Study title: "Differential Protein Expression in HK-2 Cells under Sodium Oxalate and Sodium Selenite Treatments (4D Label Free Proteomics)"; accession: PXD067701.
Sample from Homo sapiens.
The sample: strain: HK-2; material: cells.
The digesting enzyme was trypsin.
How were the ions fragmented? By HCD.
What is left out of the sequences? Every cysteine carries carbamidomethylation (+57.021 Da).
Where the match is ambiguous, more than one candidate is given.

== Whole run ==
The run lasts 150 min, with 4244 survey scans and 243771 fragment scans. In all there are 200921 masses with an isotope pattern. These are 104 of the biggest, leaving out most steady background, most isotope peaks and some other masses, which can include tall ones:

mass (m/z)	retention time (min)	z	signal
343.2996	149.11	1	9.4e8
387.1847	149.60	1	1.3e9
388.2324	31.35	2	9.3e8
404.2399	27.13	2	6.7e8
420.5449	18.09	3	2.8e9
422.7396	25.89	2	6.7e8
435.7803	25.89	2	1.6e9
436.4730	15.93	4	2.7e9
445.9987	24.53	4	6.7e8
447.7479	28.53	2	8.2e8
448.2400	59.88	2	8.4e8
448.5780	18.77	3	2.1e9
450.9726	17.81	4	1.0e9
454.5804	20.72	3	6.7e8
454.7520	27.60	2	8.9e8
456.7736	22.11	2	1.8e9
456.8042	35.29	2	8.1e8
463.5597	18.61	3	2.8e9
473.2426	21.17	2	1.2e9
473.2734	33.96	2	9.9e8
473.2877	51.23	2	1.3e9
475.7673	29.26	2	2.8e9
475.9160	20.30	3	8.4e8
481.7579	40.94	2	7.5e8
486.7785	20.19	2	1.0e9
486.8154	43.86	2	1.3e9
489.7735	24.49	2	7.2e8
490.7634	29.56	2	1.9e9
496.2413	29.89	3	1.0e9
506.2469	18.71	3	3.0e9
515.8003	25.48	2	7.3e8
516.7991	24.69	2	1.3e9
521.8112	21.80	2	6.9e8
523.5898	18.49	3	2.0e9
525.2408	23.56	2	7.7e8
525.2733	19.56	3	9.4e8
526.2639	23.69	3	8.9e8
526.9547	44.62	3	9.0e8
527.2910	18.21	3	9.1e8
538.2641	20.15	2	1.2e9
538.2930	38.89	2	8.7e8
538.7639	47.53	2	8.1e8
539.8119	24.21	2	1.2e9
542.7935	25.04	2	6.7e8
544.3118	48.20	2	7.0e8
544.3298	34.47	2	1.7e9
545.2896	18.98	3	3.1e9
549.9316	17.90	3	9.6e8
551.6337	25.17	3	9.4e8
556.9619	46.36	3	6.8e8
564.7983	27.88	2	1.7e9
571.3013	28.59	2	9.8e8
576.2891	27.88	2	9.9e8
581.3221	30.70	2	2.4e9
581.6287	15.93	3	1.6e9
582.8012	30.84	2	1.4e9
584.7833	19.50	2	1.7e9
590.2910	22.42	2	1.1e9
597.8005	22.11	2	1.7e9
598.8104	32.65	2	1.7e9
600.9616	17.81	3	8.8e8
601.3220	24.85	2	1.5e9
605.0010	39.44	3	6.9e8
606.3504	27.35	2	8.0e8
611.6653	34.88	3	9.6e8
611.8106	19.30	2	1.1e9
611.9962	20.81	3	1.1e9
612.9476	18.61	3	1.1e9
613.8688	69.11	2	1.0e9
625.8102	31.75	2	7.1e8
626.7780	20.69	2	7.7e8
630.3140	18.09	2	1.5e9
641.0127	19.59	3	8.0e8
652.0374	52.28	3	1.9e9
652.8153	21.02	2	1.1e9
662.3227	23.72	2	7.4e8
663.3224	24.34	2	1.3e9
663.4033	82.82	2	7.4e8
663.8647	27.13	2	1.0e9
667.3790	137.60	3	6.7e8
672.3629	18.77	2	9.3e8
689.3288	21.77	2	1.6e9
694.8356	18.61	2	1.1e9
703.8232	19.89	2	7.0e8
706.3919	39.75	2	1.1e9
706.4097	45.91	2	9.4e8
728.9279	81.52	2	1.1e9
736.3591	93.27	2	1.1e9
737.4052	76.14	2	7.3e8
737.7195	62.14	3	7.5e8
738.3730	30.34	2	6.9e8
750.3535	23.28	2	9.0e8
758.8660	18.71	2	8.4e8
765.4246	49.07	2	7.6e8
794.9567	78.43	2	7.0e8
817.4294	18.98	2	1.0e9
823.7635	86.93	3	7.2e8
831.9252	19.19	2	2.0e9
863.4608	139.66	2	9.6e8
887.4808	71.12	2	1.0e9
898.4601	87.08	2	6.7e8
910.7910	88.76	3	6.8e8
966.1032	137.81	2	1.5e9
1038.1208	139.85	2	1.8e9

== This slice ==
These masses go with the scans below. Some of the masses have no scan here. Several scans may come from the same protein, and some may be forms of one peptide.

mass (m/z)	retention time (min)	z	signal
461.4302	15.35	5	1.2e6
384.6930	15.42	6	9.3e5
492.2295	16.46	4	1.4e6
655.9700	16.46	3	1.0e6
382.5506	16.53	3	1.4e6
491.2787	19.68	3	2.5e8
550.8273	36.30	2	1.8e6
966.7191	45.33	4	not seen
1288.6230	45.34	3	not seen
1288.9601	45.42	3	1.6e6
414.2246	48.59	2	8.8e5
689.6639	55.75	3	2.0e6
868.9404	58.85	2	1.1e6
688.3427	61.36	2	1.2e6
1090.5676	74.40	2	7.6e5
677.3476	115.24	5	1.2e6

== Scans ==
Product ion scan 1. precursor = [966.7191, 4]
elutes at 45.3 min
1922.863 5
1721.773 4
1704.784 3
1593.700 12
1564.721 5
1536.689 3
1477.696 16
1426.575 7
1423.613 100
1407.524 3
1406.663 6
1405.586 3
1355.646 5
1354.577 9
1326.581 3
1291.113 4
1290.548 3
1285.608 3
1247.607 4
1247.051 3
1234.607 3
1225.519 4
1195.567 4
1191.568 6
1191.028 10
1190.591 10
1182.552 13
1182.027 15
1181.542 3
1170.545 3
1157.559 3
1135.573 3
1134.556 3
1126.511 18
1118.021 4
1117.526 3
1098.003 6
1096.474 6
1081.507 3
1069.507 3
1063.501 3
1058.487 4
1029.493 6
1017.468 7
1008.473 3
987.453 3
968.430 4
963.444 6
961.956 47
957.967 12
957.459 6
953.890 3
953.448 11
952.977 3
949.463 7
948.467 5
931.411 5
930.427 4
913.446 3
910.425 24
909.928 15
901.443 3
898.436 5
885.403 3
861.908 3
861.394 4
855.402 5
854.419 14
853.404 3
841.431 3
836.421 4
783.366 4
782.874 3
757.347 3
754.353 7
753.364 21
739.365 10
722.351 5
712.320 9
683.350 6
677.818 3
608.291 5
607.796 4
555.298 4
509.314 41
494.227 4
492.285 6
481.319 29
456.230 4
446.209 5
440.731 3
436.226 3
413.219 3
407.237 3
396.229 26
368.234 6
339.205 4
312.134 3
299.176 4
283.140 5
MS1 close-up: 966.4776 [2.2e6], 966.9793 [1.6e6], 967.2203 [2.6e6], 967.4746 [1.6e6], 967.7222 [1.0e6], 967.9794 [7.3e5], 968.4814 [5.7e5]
Peptide call: (pyro)-QVPVMQGTGM(ox)QGASIQGGSQPGGFSPGQNQVTPQDHEK - low, 50% / (pyro)-QVPVM(ox)QGTGMQGASIQGGSQPGGFSPGQNQVTPQDHEK - low, 40%
Too few site-determining ions to place the modification firmly.
Peaks accounted for under the best match: int QPG (283.14); b4 (407.24); y3 (413.22); int PVMQ (456.23); y13(2+) (739.37); y6 (753.36); y14(2+) (782.87); y18-17(2+) (953.45); y18(2+) (961.96); y19-17(2+) (1017.47); y9-18 (1063.50); y20(2+) (1069.51); y9 (1081.51); y21(2+) (1098.00); y22-18(2+) (1117.53); y22-17(2+) (1118.02); y22(2+) (1126.51); y23-18(2+) (1181.54); y23-17(2+) (1182.03); y10 (1195.57); b14-17 (1354.58); y13 (1477.70); y14 (1564.72); y18 (1922.86)

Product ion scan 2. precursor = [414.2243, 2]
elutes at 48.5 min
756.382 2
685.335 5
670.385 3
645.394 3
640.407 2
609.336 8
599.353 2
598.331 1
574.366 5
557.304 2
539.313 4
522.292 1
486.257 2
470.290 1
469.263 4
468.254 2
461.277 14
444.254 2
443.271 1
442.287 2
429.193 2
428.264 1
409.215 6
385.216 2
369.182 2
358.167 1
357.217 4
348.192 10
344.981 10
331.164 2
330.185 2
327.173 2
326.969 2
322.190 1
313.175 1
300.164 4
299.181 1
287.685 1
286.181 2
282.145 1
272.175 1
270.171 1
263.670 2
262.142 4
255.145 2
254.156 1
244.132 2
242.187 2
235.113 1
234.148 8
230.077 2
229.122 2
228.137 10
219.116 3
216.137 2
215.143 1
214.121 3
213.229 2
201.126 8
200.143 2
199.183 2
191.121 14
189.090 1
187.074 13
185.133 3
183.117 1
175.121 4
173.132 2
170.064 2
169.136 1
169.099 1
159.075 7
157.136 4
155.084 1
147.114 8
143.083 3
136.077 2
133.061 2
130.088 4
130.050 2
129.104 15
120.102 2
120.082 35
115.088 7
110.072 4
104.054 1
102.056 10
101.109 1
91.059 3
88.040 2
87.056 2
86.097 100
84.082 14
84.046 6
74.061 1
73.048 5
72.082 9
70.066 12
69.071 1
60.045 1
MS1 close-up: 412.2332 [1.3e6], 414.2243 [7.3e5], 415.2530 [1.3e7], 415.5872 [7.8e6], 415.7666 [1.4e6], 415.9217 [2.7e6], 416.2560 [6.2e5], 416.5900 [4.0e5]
Peptide call: unassigned

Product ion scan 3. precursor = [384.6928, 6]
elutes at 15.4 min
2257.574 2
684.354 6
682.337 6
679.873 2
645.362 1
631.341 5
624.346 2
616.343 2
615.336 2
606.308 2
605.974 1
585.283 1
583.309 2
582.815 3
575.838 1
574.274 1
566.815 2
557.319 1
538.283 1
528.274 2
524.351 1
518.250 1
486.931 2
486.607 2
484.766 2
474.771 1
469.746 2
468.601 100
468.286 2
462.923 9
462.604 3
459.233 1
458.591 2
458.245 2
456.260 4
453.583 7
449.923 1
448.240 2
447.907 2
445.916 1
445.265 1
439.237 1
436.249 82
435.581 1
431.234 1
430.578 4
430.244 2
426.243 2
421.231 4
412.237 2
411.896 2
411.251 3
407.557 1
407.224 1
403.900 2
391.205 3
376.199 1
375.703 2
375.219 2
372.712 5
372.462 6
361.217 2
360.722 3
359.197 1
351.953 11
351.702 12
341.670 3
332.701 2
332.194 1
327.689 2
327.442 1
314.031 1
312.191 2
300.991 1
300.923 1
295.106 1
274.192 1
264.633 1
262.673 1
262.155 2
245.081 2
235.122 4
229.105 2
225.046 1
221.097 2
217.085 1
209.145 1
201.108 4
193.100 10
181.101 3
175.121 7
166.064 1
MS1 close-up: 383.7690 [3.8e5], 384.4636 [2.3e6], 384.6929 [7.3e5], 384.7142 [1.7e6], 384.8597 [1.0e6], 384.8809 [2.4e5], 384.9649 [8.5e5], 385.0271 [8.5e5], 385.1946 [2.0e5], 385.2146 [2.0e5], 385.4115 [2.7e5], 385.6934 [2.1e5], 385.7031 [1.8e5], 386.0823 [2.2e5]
Peptide call: GYLGPPHQGPPM(ox)HHVPGHESR - high, 90%
Peaks accounted for: y1 (175.12); a2 (193.10); b2 (221.10); y2 (262.16); y4(2+) (264.63); y6(2+) (341.67); b4 (391.21); y5 (585.28); y6 (682.34)

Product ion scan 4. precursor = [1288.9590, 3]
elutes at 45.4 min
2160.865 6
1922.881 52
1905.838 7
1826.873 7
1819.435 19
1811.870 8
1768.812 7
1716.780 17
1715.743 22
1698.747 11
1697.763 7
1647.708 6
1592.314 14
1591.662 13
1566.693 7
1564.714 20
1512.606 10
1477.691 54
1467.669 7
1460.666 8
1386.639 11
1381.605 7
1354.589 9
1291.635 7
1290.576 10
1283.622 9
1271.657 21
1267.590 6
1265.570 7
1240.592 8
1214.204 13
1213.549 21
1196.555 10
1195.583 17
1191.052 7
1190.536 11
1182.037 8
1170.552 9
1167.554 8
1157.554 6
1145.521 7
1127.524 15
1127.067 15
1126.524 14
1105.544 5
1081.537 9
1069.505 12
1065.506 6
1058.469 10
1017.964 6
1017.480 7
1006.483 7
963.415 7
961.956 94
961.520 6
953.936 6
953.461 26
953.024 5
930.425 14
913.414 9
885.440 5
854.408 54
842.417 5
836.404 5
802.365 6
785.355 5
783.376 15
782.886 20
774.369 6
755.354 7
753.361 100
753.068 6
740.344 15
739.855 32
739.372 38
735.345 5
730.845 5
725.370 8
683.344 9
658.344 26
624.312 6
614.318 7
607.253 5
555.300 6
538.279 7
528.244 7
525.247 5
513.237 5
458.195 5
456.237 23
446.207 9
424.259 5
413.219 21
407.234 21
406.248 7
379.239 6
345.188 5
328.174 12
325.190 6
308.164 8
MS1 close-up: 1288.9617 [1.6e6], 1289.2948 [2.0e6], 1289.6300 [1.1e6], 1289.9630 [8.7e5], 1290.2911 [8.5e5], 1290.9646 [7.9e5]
Peptide call: QVPVMQGTGMQGASIQGGSQPGGFSPGQNQVTPQDHEK - very high, 99%
Peaks accounted for: b3-17 (308.16); b3 (325.19); b4-18 (406.25); b4-17 (407.23); y3 (413.22); b4 (424.26); int PGGFS (446.21); int PGQNQ (525.25); y4 (528.24); b5-17 (538.28); b5 (555.30); int PQDHE (607.25); int PGQNQV (624.31); b6 (683.34); y13-17(2+) (730.85); y6-18 (735.35); y13(2+) (739.37); y6 (753.36); y14-17(2+) (774.37); y14(2+) (782.89); y7-18 (836.40); y7 (854.41); y17(2+) (913.41); y8 (953.46); y18(2+) (961.96); y19-17(2+) (1017.48); y20(2+) (1069.51); y9 (1081.54); y22(2+) (1126.52); b11 (1157.55); y23-17(2+) (1182.04); y23(2+) (1190.54); y10 (1195.58); b12-18 (1196.56); b13-18 (1267.59); y13-17 (1460.67); y13 (1477.69); y14 (1564.71); y16 (1768.81); y18-17 (1905.84); y18 (1922.88)

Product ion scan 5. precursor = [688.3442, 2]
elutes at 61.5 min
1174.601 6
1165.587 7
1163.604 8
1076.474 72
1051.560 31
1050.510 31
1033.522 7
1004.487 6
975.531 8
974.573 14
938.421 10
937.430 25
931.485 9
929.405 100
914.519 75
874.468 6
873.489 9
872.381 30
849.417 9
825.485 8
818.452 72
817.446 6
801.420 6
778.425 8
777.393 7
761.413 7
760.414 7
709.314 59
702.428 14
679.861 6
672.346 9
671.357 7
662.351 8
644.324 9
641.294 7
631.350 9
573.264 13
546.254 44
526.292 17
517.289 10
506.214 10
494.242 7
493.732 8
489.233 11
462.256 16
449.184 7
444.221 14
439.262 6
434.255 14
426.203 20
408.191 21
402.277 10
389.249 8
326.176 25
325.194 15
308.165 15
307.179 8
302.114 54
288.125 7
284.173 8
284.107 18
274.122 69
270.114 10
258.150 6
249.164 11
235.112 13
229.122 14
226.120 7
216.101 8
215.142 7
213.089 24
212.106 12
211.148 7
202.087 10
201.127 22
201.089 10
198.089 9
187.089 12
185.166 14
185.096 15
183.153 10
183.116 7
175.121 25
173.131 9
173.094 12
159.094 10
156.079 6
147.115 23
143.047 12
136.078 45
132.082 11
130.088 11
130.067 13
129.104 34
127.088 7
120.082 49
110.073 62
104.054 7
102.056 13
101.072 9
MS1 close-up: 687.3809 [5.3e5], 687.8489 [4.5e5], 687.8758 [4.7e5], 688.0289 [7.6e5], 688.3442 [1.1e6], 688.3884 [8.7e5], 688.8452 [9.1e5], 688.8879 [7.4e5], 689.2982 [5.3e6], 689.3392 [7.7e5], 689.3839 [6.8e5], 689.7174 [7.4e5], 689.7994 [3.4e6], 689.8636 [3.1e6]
Peptide call: DPILCDCILEK - high, 90%
Peaks accounted for: imm E (102.06); y1-18 (129.10); y1-17 (130.09); y1 (147.12); a2 (185.10); b2 (213.09); y2-18 (258.15); b3-18 (308.17); b3 (326.18); y3 (389.25); b4 (439.26); y6 (777.39); y7 (937.43); y8 (1050.51); y9 (1163.60)

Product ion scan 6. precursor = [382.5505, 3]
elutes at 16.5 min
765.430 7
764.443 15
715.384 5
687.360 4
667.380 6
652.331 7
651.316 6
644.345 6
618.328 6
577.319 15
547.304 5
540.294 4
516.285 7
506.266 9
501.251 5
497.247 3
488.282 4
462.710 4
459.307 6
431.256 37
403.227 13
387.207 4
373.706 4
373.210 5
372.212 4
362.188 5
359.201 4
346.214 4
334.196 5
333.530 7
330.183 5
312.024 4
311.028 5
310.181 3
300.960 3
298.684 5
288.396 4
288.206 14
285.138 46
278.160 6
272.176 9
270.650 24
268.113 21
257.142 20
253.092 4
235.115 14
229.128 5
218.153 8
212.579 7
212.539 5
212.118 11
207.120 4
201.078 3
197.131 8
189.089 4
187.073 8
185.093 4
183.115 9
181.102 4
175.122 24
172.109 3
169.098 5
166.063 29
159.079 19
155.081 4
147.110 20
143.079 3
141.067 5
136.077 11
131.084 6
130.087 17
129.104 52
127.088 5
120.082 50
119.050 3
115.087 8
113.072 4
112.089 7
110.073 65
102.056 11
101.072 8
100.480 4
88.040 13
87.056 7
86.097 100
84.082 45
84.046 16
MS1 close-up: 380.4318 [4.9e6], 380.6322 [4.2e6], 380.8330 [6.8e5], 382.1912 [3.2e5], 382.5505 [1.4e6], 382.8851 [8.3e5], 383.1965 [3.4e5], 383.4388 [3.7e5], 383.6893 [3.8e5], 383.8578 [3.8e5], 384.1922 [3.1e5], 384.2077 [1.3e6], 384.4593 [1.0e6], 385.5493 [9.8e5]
Peptide call: FHPPAHLQAK - very high, 99%
Peaks accounted for: imm Q-17 (84.05); imm K-17 (84.08); imm L/I (86.10); imm Q (101.07); imm H (110.07); imm F (120.08); y1-18 (129.10); y1-17 (130.09); y1 (147.11); y2 (218.15); a2 (257.14); b2 (285.14); y5(2+) (298.68); y6(2+) (334.20); y3 (346.21); y8(2+) (431.26); int PAHLQ (547.30); y6 (667.38); y7 (764.44)

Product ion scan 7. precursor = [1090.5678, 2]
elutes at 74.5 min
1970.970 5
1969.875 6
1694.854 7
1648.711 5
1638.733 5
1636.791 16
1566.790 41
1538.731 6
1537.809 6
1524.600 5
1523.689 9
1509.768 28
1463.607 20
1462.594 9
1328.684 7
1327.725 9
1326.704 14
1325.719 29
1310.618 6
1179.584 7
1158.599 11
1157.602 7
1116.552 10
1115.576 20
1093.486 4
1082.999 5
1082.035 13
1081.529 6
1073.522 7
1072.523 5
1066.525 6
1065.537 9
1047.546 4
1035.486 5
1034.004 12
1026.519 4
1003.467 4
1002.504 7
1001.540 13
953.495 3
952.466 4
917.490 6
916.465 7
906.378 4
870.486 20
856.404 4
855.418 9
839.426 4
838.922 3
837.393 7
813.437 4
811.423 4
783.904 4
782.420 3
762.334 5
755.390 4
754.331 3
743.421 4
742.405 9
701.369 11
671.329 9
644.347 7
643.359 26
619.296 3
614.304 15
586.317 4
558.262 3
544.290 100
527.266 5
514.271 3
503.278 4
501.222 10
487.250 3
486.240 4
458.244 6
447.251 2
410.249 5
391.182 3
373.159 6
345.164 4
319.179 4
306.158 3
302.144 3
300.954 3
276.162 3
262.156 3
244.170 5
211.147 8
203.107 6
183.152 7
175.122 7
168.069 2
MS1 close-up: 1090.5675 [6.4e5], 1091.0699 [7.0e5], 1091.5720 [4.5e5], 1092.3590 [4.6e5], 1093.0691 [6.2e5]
Peptide call: IPSGMQGPSPINMGAVVPQGSR - very high, 99%
Peaks accounted for: y1 (175.12); a2 (183.15); b2 (211.15); y2 (262.16); y3-17 (302.14); y3 (319.18); int PSGM (373.16); a5 (458.24); b5 (486.24); y5-17 (527.27); y5 (544.29); b6 (614.30); y6 (643.36); b7 (671.33); y15(2+) (755.39); y16(2+) (783.90); b9-18 (837.39); y17-18(2+) (838.92); y17-17(2+) (839.43); b9 (855.42); y9 (870.49); b10 (952.47); y10 (1001.54); y21(2+) (1034.00); b11-18 (1047.55); b11 (1065.54); precursor-18(2+) (1081.53); precursor-17(2+) (1082.04); y11 (1115.58); b12 (1179.58); b13 (1310.62); y13 (1325.72); y15 (1509.77); y16 (1566.79); b17 (1636.79); y17 (1694.85)

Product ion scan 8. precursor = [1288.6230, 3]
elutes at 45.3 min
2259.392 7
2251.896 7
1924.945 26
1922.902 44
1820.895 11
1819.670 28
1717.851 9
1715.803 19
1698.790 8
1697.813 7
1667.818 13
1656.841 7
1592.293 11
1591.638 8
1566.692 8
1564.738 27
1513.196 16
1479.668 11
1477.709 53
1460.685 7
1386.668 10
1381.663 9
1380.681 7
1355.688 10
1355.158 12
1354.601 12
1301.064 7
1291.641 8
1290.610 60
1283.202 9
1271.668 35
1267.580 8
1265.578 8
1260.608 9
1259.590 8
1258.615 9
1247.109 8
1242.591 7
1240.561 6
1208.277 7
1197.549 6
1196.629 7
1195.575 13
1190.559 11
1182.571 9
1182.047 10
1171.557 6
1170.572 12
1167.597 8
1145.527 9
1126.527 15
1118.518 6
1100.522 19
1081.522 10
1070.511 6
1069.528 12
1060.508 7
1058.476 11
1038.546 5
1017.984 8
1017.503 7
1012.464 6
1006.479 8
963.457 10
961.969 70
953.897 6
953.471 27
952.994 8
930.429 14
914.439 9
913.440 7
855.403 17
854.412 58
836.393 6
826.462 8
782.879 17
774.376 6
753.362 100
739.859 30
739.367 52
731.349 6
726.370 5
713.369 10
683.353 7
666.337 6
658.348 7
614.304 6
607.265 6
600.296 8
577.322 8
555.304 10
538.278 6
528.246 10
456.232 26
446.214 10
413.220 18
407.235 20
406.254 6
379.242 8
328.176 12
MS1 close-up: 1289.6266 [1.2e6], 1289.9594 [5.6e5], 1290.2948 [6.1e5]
Compared with scan 4, this peptide measures about 1.01 Da lighter. Recurring here: that scan's y13(2+), y14, y14(2+), y18, y18(2+), y20(2+), y22(2+) and y23(2+).
Peptide call: (pyro)-QVPVMQGTGM(ox)QGASIQGGSQPGGFSPGQNQVTPQDHEK - high, 90%
Peaks accounted for: b4 (407.24); y3 (413.22); int PVMQ (456.23); y4 (528.25); b5 (538.28); int PVMQGT (614.30); b6 (666.34); y13(2+) (739.37); y6 (753.36); y14-17(2+) (774.38); y14(2+) (782.88); y7-18 (836.39); y7 (854.41); y17(2+) (913.44); y8 (953.47); y18(2+) (961.97); y20-18(2+) (1060.51); y20(2+) (1069.53); y9 (1081.52); y22(2+) (1126.53); y23-17(2+) (1182.05); y23(2+) (1190.56); y10 (1195.58); y24(2+) (1247.11); b13-17 (1267.58); y25(2+) (1290.61); b14-17 (1354.60); y12 (1380.68); y13-17 (1460.69); y13 (1477.71); y14 (1564.74); y18 (1922.90)

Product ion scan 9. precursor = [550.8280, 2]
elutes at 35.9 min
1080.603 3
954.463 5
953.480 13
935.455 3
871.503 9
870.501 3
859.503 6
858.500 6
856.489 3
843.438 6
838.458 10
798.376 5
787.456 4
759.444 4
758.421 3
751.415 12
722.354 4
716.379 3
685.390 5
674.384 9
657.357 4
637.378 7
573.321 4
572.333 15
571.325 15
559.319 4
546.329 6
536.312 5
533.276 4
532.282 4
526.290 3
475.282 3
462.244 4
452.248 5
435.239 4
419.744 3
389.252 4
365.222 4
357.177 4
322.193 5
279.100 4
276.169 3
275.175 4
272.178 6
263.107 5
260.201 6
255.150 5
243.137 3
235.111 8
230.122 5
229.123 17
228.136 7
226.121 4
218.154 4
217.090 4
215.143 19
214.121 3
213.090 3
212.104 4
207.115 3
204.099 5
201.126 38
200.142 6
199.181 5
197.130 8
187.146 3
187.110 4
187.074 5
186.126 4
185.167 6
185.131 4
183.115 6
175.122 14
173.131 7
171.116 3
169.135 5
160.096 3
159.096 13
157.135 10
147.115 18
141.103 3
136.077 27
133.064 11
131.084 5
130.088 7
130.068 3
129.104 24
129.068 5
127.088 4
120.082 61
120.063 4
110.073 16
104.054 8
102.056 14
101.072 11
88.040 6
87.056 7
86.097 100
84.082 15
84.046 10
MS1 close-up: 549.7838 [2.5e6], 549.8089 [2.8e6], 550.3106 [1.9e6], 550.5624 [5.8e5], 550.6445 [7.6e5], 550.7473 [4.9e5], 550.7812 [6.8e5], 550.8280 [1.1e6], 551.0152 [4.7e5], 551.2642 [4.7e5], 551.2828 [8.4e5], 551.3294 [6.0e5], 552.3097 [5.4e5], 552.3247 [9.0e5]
Peptide call: EIAIQAAIGSK - low, 60%
Peaks accounted for: imm E-18 (84.05); imm K-17 (84.08); imm L/I (86.10); imm Q (101.07); a1 (102.06); y1-18 (129.10); y1-17 (130.09); y1 (147.12); a2 (215.14); b2 (243.14); y5 (475.28); y6 (546.33); y7-17 (657.36); y7 (674.38); y8 (787.46); y9 (858.50); y9+i (859.50)

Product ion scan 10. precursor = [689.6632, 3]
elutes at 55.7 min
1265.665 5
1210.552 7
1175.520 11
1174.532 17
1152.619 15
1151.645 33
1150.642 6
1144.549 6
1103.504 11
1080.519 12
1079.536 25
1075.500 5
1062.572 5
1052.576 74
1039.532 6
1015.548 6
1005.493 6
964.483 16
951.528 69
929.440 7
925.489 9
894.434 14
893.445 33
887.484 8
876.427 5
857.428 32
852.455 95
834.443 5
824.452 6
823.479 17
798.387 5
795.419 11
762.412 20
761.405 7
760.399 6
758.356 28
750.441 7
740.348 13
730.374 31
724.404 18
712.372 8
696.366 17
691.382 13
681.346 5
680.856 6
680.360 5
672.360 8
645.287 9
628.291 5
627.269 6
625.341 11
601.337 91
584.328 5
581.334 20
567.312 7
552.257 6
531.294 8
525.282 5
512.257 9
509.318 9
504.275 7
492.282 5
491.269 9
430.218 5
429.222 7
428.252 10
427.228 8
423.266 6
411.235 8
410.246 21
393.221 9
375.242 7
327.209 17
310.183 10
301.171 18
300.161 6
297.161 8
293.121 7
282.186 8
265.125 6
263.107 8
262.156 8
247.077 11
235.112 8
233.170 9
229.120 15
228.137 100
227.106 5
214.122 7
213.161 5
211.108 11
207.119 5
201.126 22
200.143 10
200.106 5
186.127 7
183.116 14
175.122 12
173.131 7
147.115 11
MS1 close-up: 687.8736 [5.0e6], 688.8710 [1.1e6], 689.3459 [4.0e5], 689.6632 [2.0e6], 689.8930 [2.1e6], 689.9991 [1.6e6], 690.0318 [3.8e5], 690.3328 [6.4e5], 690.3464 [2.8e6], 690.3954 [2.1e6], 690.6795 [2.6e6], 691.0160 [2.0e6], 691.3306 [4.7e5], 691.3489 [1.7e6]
Peptide call: FDHSGTLVMDAYEPEISR - very high, 99%
Peaks accounted for: y1 (175.12); a2 (235.11); y2 (262.16); b2 (263.11); y5(2+) (301.17); y3 (375.24); b8(2+) (429.22); y4 (504.28); b10(2+) (552.26); y5 (601.34); b6-18 (627.27); y6-18 (712.37); y6 (730.37); b7-18 (740.35); b7 (758.36); b8 (857.43); y7-17 (876.43); y7 (893.45); y16-17(2+) (894.43); y8 (964.48); a10 (1075.50); b10 (1103.50); b11 (1174.53); y10 (1210.55)

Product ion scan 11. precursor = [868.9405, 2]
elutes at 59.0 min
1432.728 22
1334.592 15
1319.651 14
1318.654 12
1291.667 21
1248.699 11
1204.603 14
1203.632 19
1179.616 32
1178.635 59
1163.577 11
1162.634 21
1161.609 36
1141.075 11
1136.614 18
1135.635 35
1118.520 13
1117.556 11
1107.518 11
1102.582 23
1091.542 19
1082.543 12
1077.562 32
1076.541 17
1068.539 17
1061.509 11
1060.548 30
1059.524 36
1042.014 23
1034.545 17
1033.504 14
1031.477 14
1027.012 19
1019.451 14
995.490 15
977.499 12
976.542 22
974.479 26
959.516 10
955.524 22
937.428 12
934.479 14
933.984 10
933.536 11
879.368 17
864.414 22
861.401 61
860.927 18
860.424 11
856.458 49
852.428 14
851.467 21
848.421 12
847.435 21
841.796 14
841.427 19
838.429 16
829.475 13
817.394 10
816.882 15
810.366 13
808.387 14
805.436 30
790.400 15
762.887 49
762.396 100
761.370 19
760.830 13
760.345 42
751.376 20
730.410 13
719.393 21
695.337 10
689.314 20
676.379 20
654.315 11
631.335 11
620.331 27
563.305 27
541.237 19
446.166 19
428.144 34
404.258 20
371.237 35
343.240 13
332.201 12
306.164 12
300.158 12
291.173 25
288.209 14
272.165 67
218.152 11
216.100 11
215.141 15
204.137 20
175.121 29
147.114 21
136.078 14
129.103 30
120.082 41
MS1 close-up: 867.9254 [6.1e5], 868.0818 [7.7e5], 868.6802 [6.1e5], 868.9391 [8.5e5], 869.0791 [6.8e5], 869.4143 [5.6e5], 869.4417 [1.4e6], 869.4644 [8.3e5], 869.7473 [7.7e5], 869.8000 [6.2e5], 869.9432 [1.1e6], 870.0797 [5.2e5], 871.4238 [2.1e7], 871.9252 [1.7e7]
Peptide call: DGDGTITTK(carb)ELGTVMR - high, 90%
Peaks accounted for: y1 (175.12); y2 (306.16); b5-18 (428.14); b6-18 (541.24); y5 (563.31); y6 (676.38); y7 (805.44); precursor-17(2+) (860.42); precursor-17(2+)+i (860.93); y8-17 (959.52); y8 (976.54); y9-17 (1060.55); y10-17 (1161.61); y10 (1178.64)

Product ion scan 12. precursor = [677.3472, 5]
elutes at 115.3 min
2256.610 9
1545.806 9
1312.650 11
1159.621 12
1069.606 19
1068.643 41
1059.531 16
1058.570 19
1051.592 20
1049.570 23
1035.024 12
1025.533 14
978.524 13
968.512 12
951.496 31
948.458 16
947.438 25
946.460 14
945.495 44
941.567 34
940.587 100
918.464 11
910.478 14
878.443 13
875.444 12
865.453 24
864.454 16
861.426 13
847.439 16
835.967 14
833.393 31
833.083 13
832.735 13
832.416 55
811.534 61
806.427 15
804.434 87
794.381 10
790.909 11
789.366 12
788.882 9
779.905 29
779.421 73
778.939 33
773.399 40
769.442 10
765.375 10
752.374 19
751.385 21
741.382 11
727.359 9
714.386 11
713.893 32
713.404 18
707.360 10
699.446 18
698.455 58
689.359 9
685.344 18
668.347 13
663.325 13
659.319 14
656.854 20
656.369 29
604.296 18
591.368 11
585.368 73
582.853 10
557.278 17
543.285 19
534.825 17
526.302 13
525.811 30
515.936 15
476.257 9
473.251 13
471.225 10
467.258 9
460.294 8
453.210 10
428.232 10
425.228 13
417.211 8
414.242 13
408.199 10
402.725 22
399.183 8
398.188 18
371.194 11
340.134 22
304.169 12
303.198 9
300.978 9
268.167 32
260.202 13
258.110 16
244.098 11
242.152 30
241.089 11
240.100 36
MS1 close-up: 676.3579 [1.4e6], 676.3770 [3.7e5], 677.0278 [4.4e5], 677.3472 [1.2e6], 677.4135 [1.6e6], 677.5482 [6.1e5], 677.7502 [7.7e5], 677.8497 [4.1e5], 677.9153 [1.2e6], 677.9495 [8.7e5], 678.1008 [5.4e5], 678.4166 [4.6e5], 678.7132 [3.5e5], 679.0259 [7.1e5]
Peptide call: EQPYHPPDIKPLYCVPASMTLLFQESGHK - high, 90%
Peaks accounted for: b2-18 (240.10); b2-17 (241.09); b2 (258.11); y7-17(2+) (408.20); y4 (428.23); y8(2+) (473.25); y14(3+) (515.94); y5 (557.28); y6 (685.34); y12(2+) (689.36); y14(2+) (773.40); y7 (832.42); b14-17(2+) (861.43); y8 (945.50); y9 (1058.57); y10 (1159.62); y14 (1545.81)
Likely interfering peptide: ATLQEILPEVLK (2+, m/z 677.41): y2 (260.20); b4 (414.24); b5 (543.29); y5 (585.37); b6 (656.37); y6 (698.46); y8 (940.59); y9 (1068.64)

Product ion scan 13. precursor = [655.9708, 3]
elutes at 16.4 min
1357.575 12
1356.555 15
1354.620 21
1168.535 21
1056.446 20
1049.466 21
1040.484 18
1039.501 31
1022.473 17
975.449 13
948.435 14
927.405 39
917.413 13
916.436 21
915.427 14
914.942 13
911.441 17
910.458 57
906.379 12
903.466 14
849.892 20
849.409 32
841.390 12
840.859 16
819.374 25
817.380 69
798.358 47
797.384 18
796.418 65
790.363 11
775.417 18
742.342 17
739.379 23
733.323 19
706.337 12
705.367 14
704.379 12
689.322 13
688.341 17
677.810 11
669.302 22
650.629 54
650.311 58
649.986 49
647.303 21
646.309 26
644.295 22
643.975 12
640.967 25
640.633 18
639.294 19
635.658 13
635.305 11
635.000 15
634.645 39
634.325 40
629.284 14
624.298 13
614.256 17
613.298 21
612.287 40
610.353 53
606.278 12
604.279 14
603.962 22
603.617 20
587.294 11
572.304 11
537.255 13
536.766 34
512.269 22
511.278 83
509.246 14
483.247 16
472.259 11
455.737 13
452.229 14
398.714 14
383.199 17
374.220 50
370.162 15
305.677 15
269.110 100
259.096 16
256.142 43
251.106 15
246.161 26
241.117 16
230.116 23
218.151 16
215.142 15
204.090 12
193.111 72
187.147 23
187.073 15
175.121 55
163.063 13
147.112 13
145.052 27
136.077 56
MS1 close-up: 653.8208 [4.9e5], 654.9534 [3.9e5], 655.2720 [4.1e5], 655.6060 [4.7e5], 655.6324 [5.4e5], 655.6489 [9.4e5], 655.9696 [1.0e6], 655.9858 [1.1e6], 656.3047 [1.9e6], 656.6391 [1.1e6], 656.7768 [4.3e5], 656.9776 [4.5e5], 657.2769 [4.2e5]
Peptide call: HMTLEGEEENGEVHQAR - very high, 99%
Peaks accounted for: y1 (175.12); a2 (241.12); y2 (246.16); y4(2+) (256.14); b2 (269.11); y5(2+) (305.68); b3 (370.16); y3 (374.22); y7(2+) (398.71); y8(2+) (455.74); b4 (483.25); y4 (511.28); y5 (610.35); b5 (612.29); b11(2+) (614.26); b6 (669.30); y12(2+) (677.81); y13-18(2+) (733.32); y6 (739.38); y13(2+) (742.34); y14-17(2+) (790.36); y7 (796.42); b7 (798.36); y15(2+) (849.41); y8 (910.46); b8 (927.41); y9-17 (1022.47); y9 (1039.50); b9 (1056.45); y10 (1168.54); y12 (1354.62); b12 (1356.56)

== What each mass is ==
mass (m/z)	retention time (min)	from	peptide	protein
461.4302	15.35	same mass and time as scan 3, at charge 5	GYLGPPHQGPPM(ox)HHVPGHESR	CSTF2
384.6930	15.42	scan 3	GYLGPPHQGPPM(ox)HHVPGHESR	CSTF2
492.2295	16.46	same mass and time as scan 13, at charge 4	HMTLEGEEENGEVHQAR	EIF2D
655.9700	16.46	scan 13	HMTLEGEEENGEVHQAR	EIF2D
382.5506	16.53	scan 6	FHPPAHLQAK	MBNL1 (or a close relative)
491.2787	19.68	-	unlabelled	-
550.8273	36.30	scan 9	EIAIQAAIGSK (uncertain)	GUF1, if the peptide is right
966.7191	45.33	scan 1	(pyro)-QVPVMQGTGM(ox)QGASIQGGSQPGGFSPGQNQVTPQDHEK (site uncertain)	CSTF2
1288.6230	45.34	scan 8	(pyro)-QVPVMQGTGM(ox)QGASIQGGSQPGGFSPGQNQVTPQDHEK	CSTF2
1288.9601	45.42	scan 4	QVPVMQGTGMQGASIQGGSQPGGFSPGQNQVTPQDHEK	CSTF2
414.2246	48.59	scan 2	unlabelled	-
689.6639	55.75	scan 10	FDHSGTLVMDAYEPEISR	SPCS2
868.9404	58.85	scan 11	DGDGTITTK(carb)ELGTVMR	CALM1
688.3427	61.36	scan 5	DPILCDCILEK	EIF2D
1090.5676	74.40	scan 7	IPSGMQGPSPINMGAVVPQGSR	CSTF2
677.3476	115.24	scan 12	EQPYHPPDIKPLYCVPASMTLLFQESGHK	EIF2D

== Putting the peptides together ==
- Scans 1, 3, 4, 7 and 8: 3 peptides of Cleavage stimulation factor subunit 2 (CSTF2, P33240). These scans cover residues 345-365 and 478-537 of its 577 residues.
- Scans 5, 12 and 13: 3 peptides of Eukaryotic translation initiation factor 2D (EIF2D, P41214). These scans cover residues 217-233, 373-401 and 436-446 of its 584 residues.